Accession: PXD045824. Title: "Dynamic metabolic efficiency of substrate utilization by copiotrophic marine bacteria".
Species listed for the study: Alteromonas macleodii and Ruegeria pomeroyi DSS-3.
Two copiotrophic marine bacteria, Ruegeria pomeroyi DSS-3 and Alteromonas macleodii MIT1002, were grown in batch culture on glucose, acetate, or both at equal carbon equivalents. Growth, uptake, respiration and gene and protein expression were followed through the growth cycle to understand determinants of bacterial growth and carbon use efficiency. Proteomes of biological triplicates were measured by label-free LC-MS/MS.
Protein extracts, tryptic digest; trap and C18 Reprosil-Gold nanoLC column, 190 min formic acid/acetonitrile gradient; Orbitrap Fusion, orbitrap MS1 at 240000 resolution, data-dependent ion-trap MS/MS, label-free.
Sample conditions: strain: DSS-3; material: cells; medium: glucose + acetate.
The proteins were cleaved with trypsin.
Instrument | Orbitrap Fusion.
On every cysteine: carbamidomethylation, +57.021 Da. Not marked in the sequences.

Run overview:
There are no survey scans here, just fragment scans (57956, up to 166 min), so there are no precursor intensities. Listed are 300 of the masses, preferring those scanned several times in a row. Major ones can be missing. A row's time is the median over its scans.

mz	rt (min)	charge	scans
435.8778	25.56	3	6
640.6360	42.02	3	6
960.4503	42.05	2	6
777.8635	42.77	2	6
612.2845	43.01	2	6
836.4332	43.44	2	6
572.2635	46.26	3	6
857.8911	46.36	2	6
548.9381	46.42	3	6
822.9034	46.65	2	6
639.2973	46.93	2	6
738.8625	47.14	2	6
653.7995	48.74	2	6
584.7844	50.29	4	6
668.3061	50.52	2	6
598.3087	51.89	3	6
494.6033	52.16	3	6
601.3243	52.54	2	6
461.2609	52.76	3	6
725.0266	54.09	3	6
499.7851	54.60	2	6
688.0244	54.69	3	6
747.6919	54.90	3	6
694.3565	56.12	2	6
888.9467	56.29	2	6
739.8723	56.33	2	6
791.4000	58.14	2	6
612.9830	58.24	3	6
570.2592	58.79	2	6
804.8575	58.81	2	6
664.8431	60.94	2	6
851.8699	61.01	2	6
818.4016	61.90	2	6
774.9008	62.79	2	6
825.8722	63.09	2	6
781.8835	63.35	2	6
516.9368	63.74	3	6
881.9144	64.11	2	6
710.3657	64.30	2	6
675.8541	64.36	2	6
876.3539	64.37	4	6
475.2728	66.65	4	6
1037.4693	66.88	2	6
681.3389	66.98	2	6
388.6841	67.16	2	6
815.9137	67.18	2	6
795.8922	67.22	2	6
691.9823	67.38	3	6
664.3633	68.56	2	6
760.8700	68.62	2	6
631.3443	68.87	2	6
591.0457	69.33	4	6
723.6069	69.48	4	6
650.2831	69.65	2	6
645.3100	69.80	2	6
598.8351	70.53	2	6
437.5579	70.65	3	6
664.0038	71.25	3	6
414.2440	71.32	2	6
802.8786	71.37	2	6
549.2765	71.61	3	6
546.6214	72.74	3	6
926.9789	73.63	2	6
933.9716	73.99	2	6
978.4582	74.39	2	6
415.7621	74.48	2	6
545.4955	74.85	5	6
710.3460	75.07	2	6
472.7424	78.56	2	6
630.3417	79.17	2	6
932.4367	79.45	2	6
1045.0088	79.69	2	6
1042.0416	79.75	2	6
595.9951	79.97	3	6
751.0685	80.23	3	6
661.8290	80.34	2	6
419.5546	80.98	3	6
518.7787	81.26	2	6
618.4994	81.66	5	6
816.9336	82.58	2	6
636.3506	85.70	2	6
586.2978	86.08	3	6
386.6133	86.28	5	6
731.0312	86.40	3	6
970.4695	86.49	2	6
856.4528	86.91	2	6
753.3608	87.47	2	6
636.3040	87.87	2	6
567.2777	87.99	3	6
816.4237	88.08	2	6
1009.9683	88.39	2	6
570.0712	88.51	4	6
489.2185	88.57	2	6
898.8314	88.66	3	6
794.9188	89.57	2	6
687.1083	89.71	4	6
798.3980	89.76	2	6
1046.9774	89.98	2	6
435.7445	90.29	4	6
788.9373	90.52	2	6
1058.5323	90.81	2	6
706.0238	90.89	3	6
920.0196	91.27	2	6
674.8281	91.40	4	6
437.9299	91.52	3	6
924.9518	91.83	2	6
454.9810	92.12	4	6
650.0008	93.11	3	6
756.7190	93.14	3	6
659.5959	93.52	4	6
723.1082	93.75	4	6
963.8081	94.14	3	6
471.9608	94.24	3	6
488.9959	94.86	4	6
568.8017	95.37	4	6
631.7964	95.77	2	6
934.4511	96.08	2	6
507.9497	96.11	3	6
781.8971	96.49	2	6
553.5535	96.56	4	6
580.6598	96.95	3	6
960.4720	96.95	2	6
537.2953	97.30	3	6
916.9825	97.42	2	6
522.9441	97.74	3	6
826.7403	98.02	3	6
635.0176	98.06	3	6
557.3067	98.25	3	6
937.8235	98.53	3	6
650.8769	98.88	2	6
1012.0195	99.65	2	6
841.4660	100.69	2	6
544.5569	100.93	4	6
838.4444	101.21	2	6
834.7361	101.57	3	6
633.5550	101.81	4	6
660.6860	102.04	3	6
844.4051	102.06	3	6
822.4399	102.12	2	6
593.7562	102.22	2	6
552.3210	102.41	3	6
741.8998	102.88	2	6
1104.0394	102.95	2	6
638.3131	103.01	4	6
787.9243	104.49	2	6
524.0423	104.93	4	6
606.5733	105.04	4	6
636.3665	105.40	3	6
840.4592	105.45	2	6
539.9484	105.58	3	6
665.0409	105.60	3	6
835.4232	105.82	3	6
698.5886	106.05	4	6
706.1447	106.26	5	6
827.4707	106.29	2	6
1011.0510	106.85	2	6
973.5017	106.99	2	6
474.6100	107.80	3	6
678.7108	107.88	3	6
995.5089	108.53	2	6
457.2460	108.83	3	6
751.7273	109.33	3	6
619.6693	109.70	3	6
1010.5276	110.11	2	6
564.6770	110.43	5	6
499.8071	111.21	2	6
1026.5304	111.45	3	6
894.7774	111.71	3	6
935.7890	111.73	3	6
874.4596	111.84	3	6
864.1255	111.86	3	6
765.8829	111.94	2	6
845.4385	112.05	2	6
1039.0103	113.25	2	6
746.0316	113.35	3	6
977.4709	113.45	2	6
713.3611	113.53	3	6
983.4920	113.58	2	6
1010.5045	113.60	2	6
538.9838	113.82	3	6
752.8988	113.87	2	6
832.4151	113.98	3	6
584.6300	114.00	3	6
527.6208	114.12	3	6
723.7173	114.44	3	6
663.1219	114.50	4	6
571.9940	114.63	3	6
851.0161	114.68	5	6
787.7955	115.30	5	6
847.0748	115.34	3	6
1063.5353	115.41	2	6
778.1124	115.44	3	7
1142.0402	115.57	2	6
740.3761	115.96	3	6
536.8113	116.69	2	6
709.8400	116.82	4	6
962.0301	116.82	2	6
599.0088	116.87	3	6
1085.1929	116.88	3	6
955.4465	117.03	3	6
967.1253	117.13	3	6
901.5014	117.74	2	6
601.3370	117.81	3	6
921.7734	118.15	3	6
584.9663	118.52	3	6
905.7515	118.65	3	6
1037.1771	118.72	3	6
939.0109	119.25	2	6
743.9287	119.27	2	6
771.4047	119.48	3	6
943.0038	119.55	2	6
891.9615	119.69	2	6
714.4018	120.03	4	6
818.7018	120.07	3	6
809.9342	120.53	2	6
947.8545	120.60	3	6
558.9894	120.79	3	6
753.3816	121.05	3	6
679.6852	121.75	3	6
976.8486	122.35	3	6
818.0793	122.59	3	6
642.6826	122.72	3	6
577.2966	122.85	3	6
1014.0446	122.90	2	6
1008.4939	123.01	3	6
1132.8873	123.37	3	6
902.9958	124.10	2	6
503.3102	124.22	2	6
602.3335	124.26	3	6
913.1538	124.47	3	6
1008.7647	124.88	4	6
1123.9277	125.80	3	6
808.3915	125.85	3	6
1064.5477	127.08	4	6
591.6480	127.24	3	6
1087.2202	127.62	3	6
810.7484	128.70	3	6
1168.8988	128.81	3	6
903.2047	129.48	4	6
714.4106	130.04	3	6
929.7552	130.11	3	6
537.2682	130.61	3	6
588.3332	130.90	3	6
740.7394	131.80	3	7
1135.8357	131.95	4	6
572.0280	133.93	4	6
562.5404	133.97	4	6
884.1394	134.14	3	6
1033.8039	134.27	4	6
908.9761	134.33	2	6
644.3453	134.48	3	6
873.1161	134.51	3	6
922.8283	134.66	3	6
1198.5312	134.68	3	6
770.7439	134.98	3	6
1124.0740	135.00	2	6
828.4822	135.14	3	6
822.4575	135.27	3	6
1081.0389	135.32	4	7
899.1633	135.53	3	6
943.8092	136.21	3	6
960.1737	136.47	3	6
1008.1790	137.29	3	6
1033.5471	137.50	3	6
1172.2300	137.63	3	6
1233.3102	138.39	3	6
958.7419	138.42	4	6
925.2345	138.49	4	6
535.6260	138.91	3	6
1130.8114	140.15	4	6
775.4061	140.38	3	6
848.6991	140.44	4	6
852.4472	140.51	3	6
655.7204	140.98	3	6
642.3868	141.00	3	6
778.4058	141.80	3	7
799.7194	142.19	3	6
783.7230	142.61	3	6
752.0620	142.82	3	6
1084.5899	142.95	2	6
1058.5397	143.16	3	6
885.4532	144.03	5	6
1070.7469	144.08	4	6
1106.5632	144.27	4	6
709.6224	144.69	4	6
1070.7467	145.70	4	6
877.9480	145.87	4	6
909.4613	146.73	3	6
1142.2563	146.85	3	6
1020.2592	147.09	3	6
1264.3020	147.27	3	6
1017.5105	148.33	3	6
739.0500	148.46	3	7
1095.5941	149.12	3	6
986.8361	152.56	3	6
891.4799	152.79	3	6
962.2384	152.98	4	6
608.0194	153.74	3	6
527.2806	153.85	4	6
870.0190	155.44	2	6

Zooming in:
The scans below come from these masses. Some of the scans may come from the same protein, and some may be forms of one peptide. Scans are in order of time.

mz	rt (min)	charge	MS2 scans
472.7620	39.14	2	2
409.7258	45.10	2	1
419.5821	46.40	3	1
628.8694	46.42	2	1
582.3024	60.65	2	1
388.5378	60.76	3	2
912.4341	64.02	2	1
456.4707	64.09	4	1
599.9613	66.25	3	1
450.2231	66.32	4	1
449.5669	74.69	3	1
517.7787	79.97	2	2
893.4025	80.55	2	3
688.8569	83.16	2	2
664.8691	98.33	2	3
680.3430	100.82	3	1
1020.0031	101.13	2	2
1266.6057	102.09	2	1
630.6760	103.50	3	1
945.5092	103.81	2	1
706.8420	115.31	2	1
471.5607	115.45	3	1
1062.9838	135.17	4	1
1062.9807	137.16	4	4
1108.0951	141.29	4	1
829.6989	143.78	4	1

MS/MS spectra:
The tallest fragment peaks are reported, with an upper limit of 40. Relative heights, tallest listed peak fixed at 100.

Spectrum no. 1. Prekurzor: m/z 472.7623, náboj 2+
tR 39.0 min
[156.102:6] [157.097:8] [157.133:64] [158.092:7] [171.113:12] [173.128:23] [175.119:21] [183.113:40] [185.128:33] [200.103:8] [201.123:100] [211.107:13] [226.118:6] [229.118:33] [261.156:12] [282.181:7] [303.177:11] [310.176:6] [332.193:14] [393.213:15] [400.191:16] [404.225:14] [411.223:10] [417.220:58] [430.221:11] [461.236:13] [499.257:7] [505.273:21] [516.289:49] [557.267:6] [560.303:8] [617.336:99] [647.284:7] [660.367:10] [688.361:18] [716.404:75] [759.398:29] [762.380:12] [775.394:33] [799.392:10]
Matched peaks:
158.092  y1-17
175.119  y1
201.123  a2
211.107  b2-18
229.118  b2
303.177  y3
310.176  b3-18
400.191  y4-17
411.223  b4-18
417.220  y4
499.257  y5-17
516.289  y5
617.336  y6
716.404  y7
Interpretation: EVVTVNGAR (firm)
From: Phosphomannomutase/phosphoglucomutase (algC, Q5LUV6)

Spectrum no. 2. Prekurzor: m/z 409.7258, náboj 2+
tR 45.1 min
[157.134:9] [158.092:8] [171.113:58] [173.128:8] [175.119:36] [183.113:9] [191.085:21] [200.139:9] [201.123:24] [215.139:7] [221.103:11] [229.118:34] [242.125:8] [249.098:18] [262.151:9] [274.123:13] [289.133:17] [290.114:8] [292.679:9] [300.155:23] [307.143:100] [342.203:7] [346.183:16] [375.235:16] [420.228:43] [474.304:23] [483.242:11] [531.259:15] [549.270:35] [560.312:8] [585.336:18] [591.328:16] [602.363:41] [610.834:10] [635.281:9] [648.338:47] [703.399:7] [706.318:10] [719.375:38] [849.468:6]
Matched peaks:
171.113  b2
201.123  internal-VE-28
229.118  internal-VE
274.123  internal-IC
289.133  y2-18
290.114  y2-17
300.155  internal-AVE
307.143  y2
342.203  internal-VEI
420.228  y3
531.259  y4-18
549.270  y4
648.338  y5
719.375  y6
Interpretation: VAVEICK (firm)
From: Phosphomannomutase/phosphoglucomutase (algC, Q5LUV6)

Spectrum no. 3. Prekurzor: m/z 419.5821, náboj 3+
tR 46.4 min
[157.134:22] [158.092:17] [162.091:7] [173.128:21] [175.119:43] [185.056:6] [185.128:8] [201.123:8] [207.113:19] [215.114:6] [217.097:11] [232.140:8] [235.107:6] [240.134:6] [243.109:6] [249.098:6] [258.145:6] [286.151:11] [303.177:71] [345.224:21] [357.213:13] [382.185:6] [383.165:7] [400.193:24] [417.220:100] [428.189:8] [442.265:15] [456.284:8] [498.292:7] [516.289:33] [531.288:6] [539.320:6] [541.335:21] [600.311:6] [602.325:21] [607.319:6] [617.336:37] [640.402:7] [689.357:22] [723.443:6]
Compared with scan 1, the neutral mass is about 312.21 Da heavier. Shared peaks include that scan's y1, y3, y4, y5 and y6. Shifted by that mass: that scan's b2 to 541.335 (b5 here).
Matched peaks:
157.134  a2
158.092  y1-17
173.128  internal-VT-28
175.119  y1
185.128  b2
201.123  internal-VT
240.134  internal-KE-18
243.109  internal-NGA
258.145  internal-KE
286.151  y3-17
303.177  y3
357.213  internal-KEV
400.193  y4-17
417.220  y4
442.265  b4
456.284  internal-KEVV
516.289  y5
541.335  b5
600.311  y6-17
617.336  y6
640.402  b6
723.443  b7-18
Interpretation: AIKEVVTVNGAR (firm)
From: Phosphomannomutase/phosphoglucomutase (algC, Q5LUV6)

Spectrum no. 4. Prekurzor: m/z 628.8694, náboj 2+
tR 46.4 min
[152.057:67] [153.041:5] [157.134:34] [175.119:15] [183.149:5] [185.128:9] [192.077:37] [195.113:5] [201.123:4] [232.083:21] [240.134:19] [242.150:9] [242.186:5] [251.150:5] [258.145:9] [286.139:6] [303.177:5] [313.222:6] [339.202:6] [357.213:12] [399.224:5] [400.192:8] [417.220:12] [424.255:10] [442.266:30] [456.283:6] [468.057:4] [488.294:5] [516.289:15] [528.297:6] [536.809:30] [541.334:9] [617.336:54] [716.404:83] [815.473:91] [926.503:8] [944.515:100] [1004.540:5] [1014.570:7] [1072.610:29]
Same neutral mass as scan 3, at another charge and at about the same time. Shared peaks include that scan's b2, b4, b5, y1, y3, y4, y5 and y6.
Matched peaks:
157.134  a2
175.119  y1
185.128  b2
201.123  internal-VT
240.134  internal-KE-18
242.186  internal-IK
258.145  internal-KE
303.177  y3
313.222  b3
339.202  internal-KEV-18
357.213  internal-KEV
400.192  y4-17
417.220  y4
424.255  b4-18
442.266  b4
456.283  internal-KEVV
516.289  y5
528.297  y10-17^2+
536.809  y10^2+
541.334  b5
617.336  y6
716.404  y7
815.473  y8
926.503  y9-18
944.515  y9
1072.610  y10
Interpretation: AIKEVVTVNGAR (firm)
From: Phosphomannomutase/phosphoglucomutase (algC, Q5LUV6)

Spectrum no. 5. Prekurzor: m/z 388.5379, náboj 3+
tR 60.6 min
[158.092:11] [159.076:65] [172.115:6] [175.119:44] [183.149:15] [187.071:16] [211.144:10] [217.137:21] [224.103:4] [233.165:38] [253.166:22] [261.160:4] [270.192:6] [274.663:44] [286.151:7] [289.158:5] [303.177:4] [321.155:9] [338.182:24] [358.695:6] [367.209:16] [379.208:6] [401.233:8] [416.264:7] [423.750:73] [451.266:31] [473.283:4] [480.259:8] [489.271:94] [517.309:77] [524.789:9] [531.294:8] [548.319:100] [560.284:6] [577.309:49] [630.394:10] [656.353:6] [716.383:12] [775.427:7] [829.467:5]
Matched peaks:
158.092  y1-17
159.076  a2
175.119  y1
187.071  b2
270.192  internal-IR
289.158  y5^2+
358.695  y6-17^2+
367.209  y6^2+
379.208  y3
401.233  internal-MIR
423.750  y7^2+
480.259  y4
489.271  y8^2+
524.789  y9^2+
560.284  y5-17
577.309  y5
716.383  y6-17
829.467  y7-17
Interpretation: DAMIRPTGFR (firm)
From: Phosphomannomutase/phosphoglucomutase (algC, Q5LUV6)

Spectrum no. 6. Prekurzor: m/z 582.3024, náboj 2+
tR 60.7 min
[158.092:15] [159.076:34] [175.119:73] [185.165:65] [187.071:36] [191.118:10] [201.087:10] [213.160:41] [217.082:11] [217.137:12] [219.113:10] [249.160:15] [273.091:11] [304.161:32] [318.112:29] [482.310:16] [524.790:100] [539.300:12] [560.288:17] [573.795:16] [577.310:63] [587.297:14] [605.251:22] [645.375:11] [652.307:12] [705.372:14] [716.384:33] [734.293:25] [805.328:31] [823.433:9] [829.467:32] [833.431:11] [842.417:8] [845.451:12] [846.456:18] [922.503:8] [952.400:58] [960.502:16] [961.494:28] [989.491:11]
Same neutral mass as scan 5, in a different charge state and at about the same time. Shared peaks include that scan's b2, y1, y5 and y9^2+.
Matched peaks:
158.092  y1-17
159.076  a2
175.119  y1
187.071  b2
318.112  b3
524.790  y9^2+
560.288  y5-17
573.795  p-17^2+
577.310  y5
587.297  b5
716.384  y6-17
829.467  y7-17
842.417  b8
960.502  y8-17
961.494  a9
989.491  b9
Interpretation: DAMIRPTGFR (firm)
From: Phosphomannomutase/phosphoglucomutase (algC, Q5LUV6)
Likely interfering peptide: LVFAEGEDER, 2+, precursor 582.78. Ions: b2 213.160, y2 304.161, y5 605.251, y6 734.293, y7 805.328, y8 952.400

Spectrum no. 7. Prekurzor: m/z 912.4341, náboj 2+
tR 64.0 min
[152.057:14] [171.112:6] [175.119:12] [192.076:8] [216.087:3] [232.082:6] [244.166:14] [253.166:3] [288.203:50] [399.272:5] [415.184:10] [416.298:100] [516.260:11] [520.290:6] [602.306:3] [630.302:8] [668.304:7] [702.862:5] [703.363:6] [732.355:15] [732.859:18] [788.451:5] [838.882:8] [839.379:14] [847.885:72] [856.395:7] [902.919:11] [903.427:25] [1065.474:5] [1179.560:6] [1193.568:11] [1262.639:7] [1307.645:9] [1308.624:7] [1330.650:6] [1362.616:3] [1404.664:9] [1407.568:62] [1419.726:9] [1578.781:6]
Matched peaks:
399.272  y3-17
416.298  y3
516.260  b4
602.306  a5
630.302  b5
732.355  y12^2+
732.859  y12^2+ isotope
838.882  b14^2+
839.379  b7-17
856.395  b7
902.919  p-18^2+
903.427  p-17^2+
1193.568  y10
1407.568  b12
Interpretation: LMDRNPEMSMSDLRK isolated at M+1 (good)
From: Phosphomannomutase/phosphoglucomutase (algC, Q5LUV6)

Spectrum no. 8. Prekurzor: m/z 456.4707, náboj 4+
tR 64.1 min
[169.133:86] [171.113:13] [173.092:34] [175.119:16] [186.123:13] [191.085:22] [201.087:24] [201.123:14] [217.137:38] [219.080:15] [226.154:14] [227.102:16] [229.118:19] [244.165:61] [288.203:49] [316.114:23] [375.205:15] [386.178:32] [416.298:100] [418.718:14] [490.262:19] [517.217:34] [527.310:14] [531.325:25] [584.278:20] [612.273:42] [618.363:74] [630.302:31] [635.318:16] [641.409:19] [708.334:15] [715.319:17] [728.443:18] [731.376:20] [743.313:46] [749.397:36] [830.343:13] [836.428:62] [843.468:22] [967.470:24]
Matched peaks:
217.137  a2
375.205  y6^2+
386.178  internal-DRN
416.298  y3
418.718  y7^2+
517.217  internal-MDRN
531.325  y4
618.363  y5
630.302  b5
749.397  y6
836.428  y7
967.470  y8
Interpretation: LMDRNPEMSMSDLRK (firm)
From: Phosphomannomutase/phosphoglucomutase (algC, Q5LUV6)

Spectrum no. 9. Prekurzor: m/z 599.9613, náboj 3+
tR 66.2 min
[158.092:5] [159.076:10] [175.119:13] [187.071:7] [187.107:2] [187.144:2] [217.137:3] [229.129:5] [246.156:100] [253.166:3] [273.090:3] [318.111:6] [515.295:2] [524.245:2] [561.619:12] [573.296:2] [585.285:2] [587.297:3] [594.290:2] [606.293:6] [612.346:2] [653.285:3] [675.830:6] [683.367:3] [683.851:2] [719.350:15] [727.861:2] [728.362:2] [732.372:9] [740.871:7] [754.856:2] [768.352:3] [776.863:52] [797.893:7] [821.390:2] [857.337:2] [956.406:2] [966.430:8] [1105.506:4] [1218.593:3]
Relative to scan 5, the neutral mass is about 634.27 Da heavier. Shared peaks include that scan's b2 and y1. Shifted by that mass, divided by the ion's charge: scan 5's y5^2+ to 606.293 (y10^2+ here).
Matched peaks:
158.092  y1-17
159.076  a2
175.119  y1
187.071  b2
229.129  y2-17
246.156  y2
318.111  b3
524.245  y4
561.619  y14^3+
573.296  b10^2+
587.297  b5
594.290  p-17^3+
606.293  y10^2+
653.285  y5
675.830  y11-17^2+
719.350  b12^2+
732.372  y12-17^2+
768.352  b13-17^2+
776.863  b13^2+
797.893  y13-17^2+
Interpretation: DAMIRPTGFREYDAR (firm)
From: Phosphomannomutase/phosphoglucomutase (algC, Q5LUV6)

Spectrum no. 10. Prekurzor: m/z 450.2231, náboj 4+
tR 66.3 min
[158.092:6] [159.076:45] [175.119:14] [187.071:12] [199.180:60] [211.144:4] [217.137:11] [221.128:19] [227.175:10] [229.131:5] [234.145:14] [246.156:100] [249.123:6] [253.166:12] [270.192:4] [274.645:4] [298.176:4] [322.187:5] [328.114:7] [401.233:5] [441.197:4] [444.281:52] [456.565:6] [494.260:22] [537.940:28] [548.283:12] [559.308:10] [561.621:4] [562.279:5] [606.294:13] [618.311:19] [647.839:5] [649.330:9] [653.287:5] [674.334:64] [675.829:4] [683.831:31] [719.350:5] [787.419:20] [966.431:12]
Same neutral mass as scan 9, at another charge and at about the same time. Shared peaks include scan 9's b2, b12^2+, y1, y2, y5, y10^2+ and y14^3+.
Matched peaks:
158.092  y1-17
159.076  a2
175.119  y1
187.071  b2
229.131  y2-17
246.156  y2
401.233  internal-MIR
456.565  y11^3+
494.260  y12^3+
537.940  y13^3+
561.621  y14^3+
606.294  y10^2+
653.287  y5
675.829  y11-17^2+
719.350  b12^2+
Interpretation: DAMIRPTGFREYDAR (firm)
From: Phosphomannomutase/phosphoglucomutase (algC, Q5LUV6)

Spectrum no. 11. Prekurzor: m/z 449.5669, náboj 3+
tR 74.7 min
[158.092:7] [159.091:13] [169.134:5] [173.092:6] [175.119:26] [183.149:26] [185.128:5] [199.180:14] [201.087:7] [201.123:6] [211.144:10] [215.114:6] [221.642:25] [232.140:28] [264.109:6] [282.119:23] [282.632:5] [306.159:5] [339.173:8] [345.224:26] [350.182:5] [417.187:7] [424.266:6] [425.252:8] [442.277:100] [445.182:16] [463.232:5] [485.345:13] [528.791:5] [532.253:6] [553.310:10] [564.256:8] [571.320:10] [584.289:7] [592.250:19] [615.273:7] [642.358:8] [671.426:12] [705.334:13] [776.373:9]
Matched peaks:
158.092  y1-17
173.092  internal-AE-28
175.119  y1
183.149  internal-PI-28
185.128  internal-LA
201.087  internal-AE
211.144  internal-PI
215.114  y2-17
221.642  y4^2+
232.140  y2
264.109  b3-18
282.119  b3
345.224  y3
417.187  a4
424.266  y4-18
425.252  y4-17
442.277  y4
445.182  b4
553.310  y5-18
564.256  a5
571.320  y5
592.250  b5
642.358  y6
705.334  b6
776.373  b7
Interpretation: SGHYFLAEPIGR (firm)
From: Phosphomannomutase/phosphoglucomutase (algC, Q5LUV6)

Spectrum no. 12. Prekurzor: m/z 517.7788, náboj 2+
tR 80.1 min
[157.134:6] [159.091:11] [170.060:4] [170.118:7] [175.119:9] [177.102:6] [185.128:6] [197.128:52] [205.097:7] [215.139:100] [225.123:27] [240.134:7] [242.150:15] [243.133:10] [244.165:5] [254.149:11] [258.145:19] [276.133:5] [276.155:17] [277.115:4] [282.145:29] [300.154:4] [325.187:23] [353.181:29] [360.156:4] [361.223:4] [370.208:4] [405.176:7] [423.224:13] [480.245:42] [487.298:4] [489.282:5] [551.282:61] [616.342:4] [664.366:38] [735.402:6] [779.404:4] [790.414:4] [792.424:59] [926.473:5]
Matched peaks:
157.134  internal-AL-28
177.102  internal-GF-28
185.128  internal-AL
205.097  internal-GF
215.139  a2
225.123  b2-18
242.150  internal-IGA
243.133  b2
258.145  y2-18
276.133  internal-AGF
276.155  y2
277.115  internal-FE
282.145  b3-18
300.154  b3
353.181  b4-18
405.176  internal-AGFE
423.224  y3
480.245  y4
551.282  y5
664.366  y6
735.402  y7
792.424  y8
Interpretation: EIGALAGFEK (firm)
From: Phosphomannomutase/phosphoglucomutase (algC, Q5LUV6)

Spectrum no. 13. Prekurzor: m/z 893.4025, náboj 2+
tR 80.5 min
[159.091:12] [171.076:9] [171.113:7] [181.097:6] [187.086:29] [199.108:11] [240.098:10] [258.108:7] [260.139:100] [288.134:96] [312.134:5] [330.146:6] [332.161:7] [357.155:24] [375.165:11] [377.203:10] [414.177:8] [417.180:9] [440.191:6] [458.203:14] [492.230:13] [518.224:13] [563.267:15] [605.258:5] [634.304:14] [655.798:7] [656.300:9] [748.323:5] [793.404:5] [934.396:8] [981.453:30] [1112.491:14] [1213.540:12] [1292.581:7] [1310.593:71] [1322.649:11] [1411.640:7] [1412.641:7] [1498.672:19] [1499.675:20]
Matched peaks:
159.091  immonium W
171.113  internal-TP-28
181.097  internal-TP-18
199.108  internal-TP
258.108  internal-AAD
260.139  a2
288.134  b2
330.146  internal-PTM
332.161  internal-PYA
357.155  b3-18
375.165  b3
377.203  y3
417.180  internal-PTMS
458.203  b4-18
492.230  y4
518.224  internal-PYAAD
563.267  y5
634.304  y6
655.798  y12^2+
656.300  b6-18
981.453  y9
1112.491  y10
1213.540  y11
1292.581  y12-18
1310.593  y12
1411.640  y13
1412.641  y13 isotope
1498.672  y14
1499.675  y14 isotope
Interpretation: TWSTPTMSPYAADTEK (firm)
From: Phosphomannomutase/phosphoglucomutase (algC, Q5LUV6)

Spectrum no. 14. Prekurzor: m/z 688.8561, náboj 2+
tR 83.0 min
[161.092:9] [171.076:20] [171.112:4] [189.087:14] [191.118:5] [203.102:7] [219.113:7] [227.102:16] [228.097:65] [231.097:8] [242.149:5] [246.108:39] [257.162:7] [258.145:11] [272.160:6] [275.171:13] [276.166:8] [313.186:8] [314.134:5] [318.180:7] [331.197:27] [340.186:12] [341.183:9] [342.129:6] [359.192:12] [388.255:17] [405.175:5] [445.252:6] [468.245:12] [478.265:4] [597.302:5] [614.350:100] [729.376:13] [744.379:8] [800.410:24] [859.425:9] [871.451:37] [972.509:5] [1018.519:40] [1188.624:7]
Matched peaks:
161.092  a2
171.076  b2-18
171.112  internal-GL
189.087  b2
191.118  internal-FA-28
219.113  internal-FA
227.102  internal-PE
228.097  b3-18
242.149  internal-LQ
246.108  b3
257.162  y2-18
258.145  y2-17
272.160  internal-TGL
275.171  y2
318.180  internal-GLF
331.197  a4
340.186  internal-PEL
341.183  b4-18
342.129  internal-DPE
359.192  b4
388.255  y3
405.175  internal-FAAD
468.245  internal-PELQ
614.350  y5
729.376  y6
800.410  y7
871.451  y8
1018.519  y9
1188.624  y11
Interpretation: STGLFAADPELQK (firm)
From: Phosphomannomutase/phosphoglucomutase (algC, Q5LUV6)

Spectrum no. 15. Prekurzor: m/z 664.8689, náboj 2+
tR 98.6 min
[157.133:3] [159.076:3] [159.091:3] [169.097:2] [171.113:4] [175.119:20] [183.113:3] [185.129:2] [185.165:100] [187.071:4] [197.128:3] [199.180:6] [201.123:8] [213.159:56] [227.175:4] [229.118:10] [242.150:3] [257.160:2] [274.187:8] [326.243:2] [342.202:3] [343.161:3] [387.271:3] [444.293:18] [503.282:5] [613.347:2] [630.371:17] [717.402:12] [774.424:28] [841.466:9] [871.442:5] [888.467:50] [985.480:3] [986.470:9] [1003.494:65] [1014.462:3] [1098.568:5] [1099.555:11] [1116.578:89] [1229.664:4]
Matched peaks:
159.091  immonium W
171.113  internal-GL
175.119  y1
185.165  a2
199.180  internal-IL-28
201.123  internal-LD-28
213.159  b2
227.175  internal-IL
229.118  internal-LD
257.160  y2-17
274.187  y2
326.243  b3
342.202  internal-ILD
343.161  internal-LDN
387.271  y3
444.293  y4
613.347  y5-17
630.371  y5
717.402  y6
774.424  y7
871.442  y8-17
888.467  y8
985.480  y9-18
986.470  y9-17
1003.494  y9
1098.568  y10-18
1099.555  y10-17
1116.578  y10
1229.664  y11
Interpretation: VILDNGSWGLVR (firm)
From: Phosphomannomutase/phosphoglucomutase (algC, Q5LUV6)

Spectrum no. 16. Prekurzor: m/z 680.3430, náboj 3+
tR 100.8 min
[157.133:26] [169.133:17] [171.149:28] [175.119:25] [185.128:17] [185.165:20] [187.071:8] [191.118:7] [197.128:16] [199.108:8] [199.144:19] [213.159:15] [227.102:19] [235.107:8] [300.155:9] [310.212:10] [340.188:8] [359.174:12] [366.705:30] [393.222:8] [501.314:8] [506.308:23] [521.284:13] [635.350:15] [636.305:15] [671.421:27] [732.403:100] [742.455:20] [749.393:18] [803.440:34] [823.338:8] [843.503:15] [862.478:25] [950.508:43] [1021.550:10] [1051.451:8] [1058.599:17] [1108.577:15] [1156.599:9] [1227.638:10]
Matched peaks:
171.149  a2
175.119  y1
199.108  internal-PE-28
199.144  b2
227.102  internal-PE
340.188  internal-PEI
359.174  b3
366.705  y6^2+
393.222  y3
506.308  y4
635.350  y5
732.403  y6
803.440  y7
950.508  y8
1021.550  y9
1108.577  y10
Interpretation: VVCATGNGTASAFAPEIFAR (good)
From: Phosphomannomutase/phosphoglucomutase (algC, Q5LUV6)
Likely interfering peptide: VLADLEGANADQTAGINIVR, 3+, precursor 680.69. Ions: b2 213.159, y4 501.314, y6 671.421, y7 742.455, y8 843.503

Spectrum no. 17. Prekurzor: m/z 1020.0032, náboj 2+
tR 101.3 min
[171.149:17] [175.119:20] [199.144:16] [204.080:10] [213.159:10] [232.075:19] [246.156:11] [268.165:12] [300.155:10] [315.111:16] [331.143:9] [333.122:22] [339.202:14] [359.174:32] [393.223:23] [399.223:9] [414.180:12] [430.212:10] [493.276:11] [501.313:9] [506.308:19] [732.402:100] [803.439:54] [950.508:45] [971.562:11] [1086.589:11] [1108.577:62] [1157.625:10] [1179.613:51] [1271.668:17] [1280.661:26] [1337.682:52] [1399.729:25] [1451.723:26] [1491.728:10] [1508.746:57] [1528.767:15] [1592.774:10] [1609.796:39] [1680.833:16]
The same neutral mass as scan 16, at another charge and at about the same time. The peaks in common include that scan's b3, y1, y3, y4, y6, y7, y8 and y10.
Matched peaks:
171.149  a2
175.119  y1
199.144  b2
204.080  internal-CA-28
232.075  internal-CA
246.156  y2
315.111  internal-CAT-18
331.143  internal-VCA
333.122  internal-CAT
359.174  b3
393.223  y3
430.212  b4
506.308  y4
732.402  y6
803.439  y7
950.508  y8
1108.577  y10
1179.613  y11
1280.661  y12
1337.682  y13
1451.723  y14
1491.728  y15-17
1508.746  y15
1592.774  y16-17
1609.796  y16
1680.833  y17
Interpretation: VVCATGNGTASAFAPEIFAR (firm)
From: Phosphomannomutase/phosphoglucomutase (algC, Q5LUV6)

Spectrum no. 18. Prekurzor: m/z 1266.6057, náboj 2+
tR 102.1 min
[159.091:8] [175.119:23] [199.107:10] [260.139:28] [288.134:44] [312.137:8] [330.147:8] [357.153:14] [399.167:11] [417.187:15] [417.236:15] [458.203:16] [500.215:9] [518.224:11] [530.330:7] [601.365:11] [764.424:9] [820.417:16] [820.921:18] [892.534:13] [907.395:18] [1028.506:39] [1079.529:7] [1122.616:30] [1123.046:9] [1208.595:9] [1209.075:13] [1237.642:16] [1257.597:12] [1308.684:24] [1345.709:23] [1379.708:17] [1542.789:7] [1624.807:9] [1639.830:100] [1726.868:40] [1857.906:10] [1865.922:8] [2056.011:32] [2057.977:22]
Matched peaks:
159.091  immonium W
175.119  y1
199.107  internal-TP
260.139  a2
288.134  b2
312.137  internal-PTM-18
330.147  internal-PTM
357.153  b3-18
458.203  b4-18
518.224  internal-PYAAD
530.330  y4
601.365  y5
764.424  y6
820.417  y14^2+
820.921  y14^2+ isotope
892.534  y7
1028.506  y18^2+
1122.616  y9
1237.642  y10
1257.597  p-17^2+
1308.684  y11
1379.708  y12
1542.789  y13
1639.830  y14
1726.868  y15
1857.906  y16
2056.011  y18
Interpretation: TWSTPTMSPYAADTEKYAILER isolated at M+1 (firm)
From: Phosphomannomutase/phosphoglucomutase (algC, Q5LUV6)

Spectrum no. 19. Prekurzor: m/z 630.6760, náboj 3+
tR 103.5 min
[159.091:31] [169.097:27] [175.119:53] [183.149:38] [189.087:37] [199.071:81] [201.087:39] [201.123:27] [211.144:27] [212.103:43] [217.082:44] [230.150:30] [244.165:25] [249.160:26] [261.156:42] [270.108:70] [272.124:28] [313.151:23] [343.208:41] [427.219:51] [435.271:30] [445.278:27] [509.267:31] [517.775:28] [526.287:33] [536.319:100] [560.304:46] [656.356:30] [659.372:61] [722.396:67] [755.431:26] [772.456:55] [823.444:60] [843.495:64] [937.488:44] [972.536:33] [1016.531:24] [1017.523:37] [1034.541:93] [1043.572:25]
Matched peaks:
159.091  immonium W
175.119  y1
183.149  internal-PL-28
189.087  internal-SE-28
199.071  internal-SE-18
201.123  internal-LS
211.144  internal-PL
212.103  internal-PN
217.082  internal-SE
230.150  b2
313.151  internal-TPN
427.219  internal-PLSE
435.271  y3
517.775  y8^2+
526.287  internal-PLSEV
536.319  y4
656.356  b6
722.396  y5
755.431  b7
823.444  y6
937.488  y7
1016.531  y8-18
1017.523  y8-17
1034.541  y8
Interpretation: TKPLSEVTPNTWTFLR (firm)
From: Phosphomannomutase/phosphoglucomutase (algC, Q5LUV6)

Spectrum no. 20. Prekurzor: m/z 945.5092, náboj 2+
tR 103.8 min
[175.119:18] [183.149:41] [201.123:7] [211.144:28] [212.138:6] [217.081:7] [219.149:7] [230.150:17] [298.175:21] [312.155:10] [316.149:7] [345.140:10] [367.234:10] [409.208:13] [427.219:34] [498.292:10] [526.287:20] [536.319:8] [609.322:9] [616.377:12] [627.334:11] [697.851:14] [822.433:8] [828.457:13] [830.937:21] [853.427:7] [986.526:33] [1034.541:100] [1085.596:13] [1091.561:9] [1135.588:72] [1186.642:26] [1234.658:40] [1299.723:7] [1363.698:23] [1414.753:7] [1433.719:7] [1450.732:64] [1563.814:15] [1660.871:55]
The same neutral mass as scan 19, at another charge and at about the same time. Recurring here: that scan's b2, y1, y4 and y8.
Matched peaks:
175.119  y1
183.149  internal-PL-28
201.123  internal-LS
211.144  internal-PL
212.138  b2-18
217.081  internal-SE
230.150  b2
298.175  internal-PLS
316.149  internal-SEV
427.219  internal-PLSE
526.287  internal-PLSEV
536.319  y4
609.322  y10-17^2+
627.334  internal-PLSEVT
830.937  y14^2+
1034.541  y8
1135.588  y9
1234.658  y10
1363.698  y11
1450.732  y12
1563.814  y13
1660.871  y14
Interpretation: TKPLSEVTPNTWTFLR (firm)
From: Phosphomannomutase/phosphoglucomutase (algC, Q5LUV6)
Likely interfering peptide: FVSAADITVGTPDISLAGR, 2+, precursor 945.50. Ions: y6 616.377, y8 828.457, y10 986.526, y11 1085.596, y12 1186.642, y13 1299.723, y14 1414.753

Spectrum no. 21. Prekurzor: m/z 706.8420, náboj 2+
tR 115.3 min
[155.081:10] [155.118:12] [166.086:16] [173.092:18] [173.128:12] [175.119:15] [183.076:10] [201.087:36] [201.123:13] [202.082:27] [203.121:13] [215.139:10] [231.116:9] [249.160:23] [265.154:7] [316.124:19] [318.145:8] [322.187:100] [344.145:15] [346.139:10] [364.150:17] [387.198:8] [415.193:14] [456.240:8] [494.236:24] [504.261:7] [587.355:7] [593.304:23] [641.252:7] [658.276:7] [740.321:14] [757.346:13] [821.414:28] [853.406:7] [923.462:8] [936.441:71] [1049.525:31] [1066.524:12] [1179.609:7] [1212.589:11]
Matched peaks:
173.092  a2
175.119  y1
183.076  b2-18
201.087  b2
322.187  y2
344.145  internal-IDD
346.139  b3-18
364.150  b3
494.236  y4
593.304  y5
821.414  y7
936.441  y8
1049.525  y9
1212.589  y10
Interpretation: EAYIDDLVGDFR (good)
From: Phosphomannomutase/phosphoglucomutase (algC, Q5LUV6)

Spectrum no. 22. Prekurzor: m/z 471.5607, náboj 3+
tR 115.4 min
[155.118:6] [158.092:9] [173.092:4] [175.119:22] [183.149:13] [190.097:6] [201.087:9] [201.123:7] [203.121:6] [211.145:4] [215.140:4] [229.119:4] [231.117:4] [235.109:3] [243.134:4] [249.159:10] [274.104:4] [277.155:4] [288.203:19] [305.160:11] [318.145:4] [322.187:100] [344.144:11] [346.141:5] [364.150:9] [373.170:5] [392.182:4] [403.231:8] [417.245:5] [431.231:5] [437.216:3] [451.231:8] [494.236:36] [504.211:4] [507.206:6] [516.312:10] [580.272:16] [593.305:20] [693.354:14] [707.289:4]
The same neutral mass as scan 21, at another charge and at about the same time. The peaks in common include scan 21's b2, b3, y1, y2, y4 and y5.
Matched peaks:
158.092  y1-17
173.092  a2
175.119  y1
201.087  b2
201.123  internal-ID-28
229.119  internal-ID
235.109  internal-AY
249.159  internal-YI-28
277.155  internal-YI
305.160  y2-17
322.187  y2
344.144  internal-IDD
346.141  b3-18
364.150  b3
392.182  internal-YID
437.216  y3
494.236  y4
507.206  internal-YIDD
593.305  y5
707.289  b6
Interpretation: EAYIDDLVGDFR (firm)
From: Phosphomannomutase/phosphoglucomutase (algC, Q5LUV6)

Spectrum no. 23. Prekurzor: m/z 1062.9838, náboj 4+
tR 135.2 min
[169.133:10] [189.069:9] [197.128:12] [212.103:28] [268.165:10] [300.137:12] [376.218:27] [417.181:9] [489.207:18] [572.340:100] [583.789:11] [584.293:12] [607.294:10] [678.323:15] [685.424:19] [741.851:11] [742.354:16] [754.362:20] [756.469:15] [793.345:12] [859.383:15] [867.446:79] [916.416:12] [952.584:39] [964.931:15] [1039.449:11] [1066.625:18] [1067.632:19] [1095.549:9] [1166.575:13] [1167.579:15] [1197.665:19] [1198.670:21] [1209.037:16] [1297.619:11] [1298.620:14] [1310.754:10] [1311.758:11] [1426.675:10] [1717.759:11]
Matched peaks:
189.069  b2
417.181  b4
859.383  y15^2+
916.416  y8
964.931  y17^2+
1209.037  y21^2+
1717.759  y15
Interpretation: MGVEIVPSHNELDYTFPNYNPNPEAMEMLHDMADTVK (tentative)
From: Phosphomannomutase/phosphoglucomutase (algC, Q5LUV6), if the peptide is right
Likely interfering peptide: HGINNAFLPMAMGAGMTSAIMNPVALPVTQK, 3+, precursor 1061.54. Ions: y3 376.218, y5 572.340, b6 607.294, y6 685.424, b7 754.362, b8 867.446, y9 952.584, y10 1066.625, b11 1166.575, y11 1197.665, b12 1297.619, y12 1310.754

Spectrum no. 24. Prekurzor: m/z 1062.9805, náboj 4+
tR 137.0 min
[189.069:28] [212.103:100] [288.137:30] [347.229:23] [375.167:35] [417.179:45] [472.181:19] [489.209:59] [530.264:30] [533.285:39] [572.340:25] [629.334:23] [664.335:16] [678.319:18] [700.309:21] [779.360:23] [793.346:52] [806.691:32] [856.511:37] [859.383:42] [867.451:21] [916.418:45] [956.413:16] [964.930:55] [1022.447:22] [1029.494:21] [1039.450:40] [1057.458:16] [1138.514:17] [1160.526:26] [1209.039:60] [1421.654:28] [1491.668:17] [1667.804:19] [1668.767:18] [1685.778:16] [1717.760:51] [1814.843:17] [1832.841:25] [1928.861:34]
Matched peaks:
189.069  b2
212.103  internal-PN
288.137  b3
347.229  y3
375.167  internal-PNY
417.179  b4
489.209  internal-PNYN
530.264  b5
533.285  y5
629.334  b6
664.335  y6
678.319  internal-PSHNEL
700.309  internal-PNYNPN
779.360  y7
859.383  y15^2+
916.418  y8
956.413  y17-17^2+
964.930  y17^2+
1029.494  y9
1160.526  y10
1209.039  y21^2+
1421.654  b13
1491.668  y13
1668.767  b15-17
1685.778  b15
1717.760  y15
1814.843  b16-18
1832.841  b16
1928.861  y17
Interpretation: MGVEIVPSHNELDYTFPNYNPNPEAMEMLHDMADTVK (firm)
From: Phosphomannomutase/phosphoglucomutase (algC, Q5LUV6)

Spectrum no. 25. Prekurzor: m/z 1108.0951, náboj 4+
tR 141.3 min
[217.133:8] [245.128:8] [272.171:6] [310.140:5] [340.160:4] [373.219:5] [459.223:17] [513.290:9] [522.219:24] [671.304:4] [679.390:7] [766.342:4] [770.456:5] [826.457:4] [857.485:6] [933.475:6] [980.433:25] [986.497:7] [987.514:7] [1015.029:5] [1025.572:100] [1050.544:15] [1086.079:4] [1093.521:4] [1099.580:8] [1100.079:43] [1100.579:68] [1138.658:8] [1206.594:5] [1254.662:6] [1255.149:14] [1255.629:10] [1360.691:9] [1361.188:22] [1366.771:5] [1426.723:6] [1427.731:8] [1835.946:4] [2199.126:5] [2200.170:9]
Matched peaks: no assignments
Interpretation: no confident match

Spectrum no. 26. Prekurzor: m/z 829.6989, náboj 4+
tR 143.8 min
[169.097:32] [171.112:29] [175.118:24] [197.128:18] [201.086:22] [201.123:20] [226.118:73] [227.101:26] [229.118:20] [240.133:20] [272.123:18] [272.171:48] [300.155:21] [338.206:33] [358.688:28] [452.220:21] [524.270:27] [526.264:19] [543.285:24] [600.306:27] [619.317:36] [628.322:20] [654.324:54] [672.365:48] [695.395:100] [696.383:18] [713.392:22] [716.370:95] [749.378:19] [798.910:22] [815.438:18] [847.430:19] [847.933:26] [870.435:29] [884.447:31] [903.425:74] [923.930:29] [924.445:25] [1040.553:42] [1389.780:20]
Matched peaks: no assignments
Interpretation: unknown

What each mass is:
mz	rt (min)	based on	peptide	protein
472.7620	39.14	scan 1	EVVTVNGAR	algC
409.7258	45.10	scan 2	VAVEICK	algC
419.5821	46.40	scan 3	AIKEVVTVNGAR	algC
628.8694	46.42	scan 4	AIKEVVTVNGAR	algC
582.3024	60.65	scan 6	DAMIRPTGFR	algC
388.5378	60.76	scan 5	DAMIRPTGFR	algC
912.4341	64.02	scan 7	LMDRNPEMSMSDLRK isolated at M+1	algC
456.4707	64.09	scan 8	LMDRNPEMSMSDLRK	algC
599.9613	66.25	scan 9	DAMIRPTGFREYDAR	algC
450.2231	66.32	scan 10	DAMIRPTGFREYDAR	algC
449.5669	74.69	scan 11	SGHYFLAEPIGR	algC
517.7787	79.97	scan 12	EIGALAGFEK	algC
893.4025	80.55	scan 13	TWSTPTMSPYAADTEK	algC
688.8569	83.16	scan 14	STGLFAADPELQK	algC
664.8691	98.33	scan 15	VILDNGSWGLVR	algC
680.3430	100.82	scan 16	VVCATGNGTASAFAPEIFAR	algC
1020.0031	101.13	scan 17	VVCATGNGTASAFAPEIFAR	algC
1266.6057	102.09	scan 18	TWSTPTMSPYAADTEKYAILER isolated at M+1	algC
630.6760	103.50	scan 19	TKPLSEVTPNTWTFLR	algC
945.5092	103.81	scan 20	TKPLSEVTPNTWTFLR	algC
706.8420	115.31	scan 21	EAYIDDLVGDFR	algC
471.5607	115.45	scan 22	EAYIDDLVGDFR	algC
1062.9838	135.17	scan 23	MGVEIVPSHNELDYTFPNYNPNPEAMEMLHDMADTVK (uncertain)	algC, if the peptide is right
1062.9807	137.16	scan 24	MGVEIVPSHNELDYTFPNYNPNPEAMEMLHDMADTVK	algC
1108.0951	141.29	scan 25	unassigned	-
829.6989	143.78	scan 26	unassigned	-

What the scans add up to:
- Scans 1, 2, 3, 4, 5, 6, 7, 8, 9, 10, 11, 12, 13, 14, 15, 16, 17, 18, 19, 20, 21, 22 and 24: 16 peptides of Phosphomannomutase/phosphoglucomutase (algC, Q5LUV6). These scans cover residues 2-32, 173-184, 191-247, 302-314, 335-356, 364-385, 390-411 and 430-453 of its 498 residues. Scan 23 may belong here too.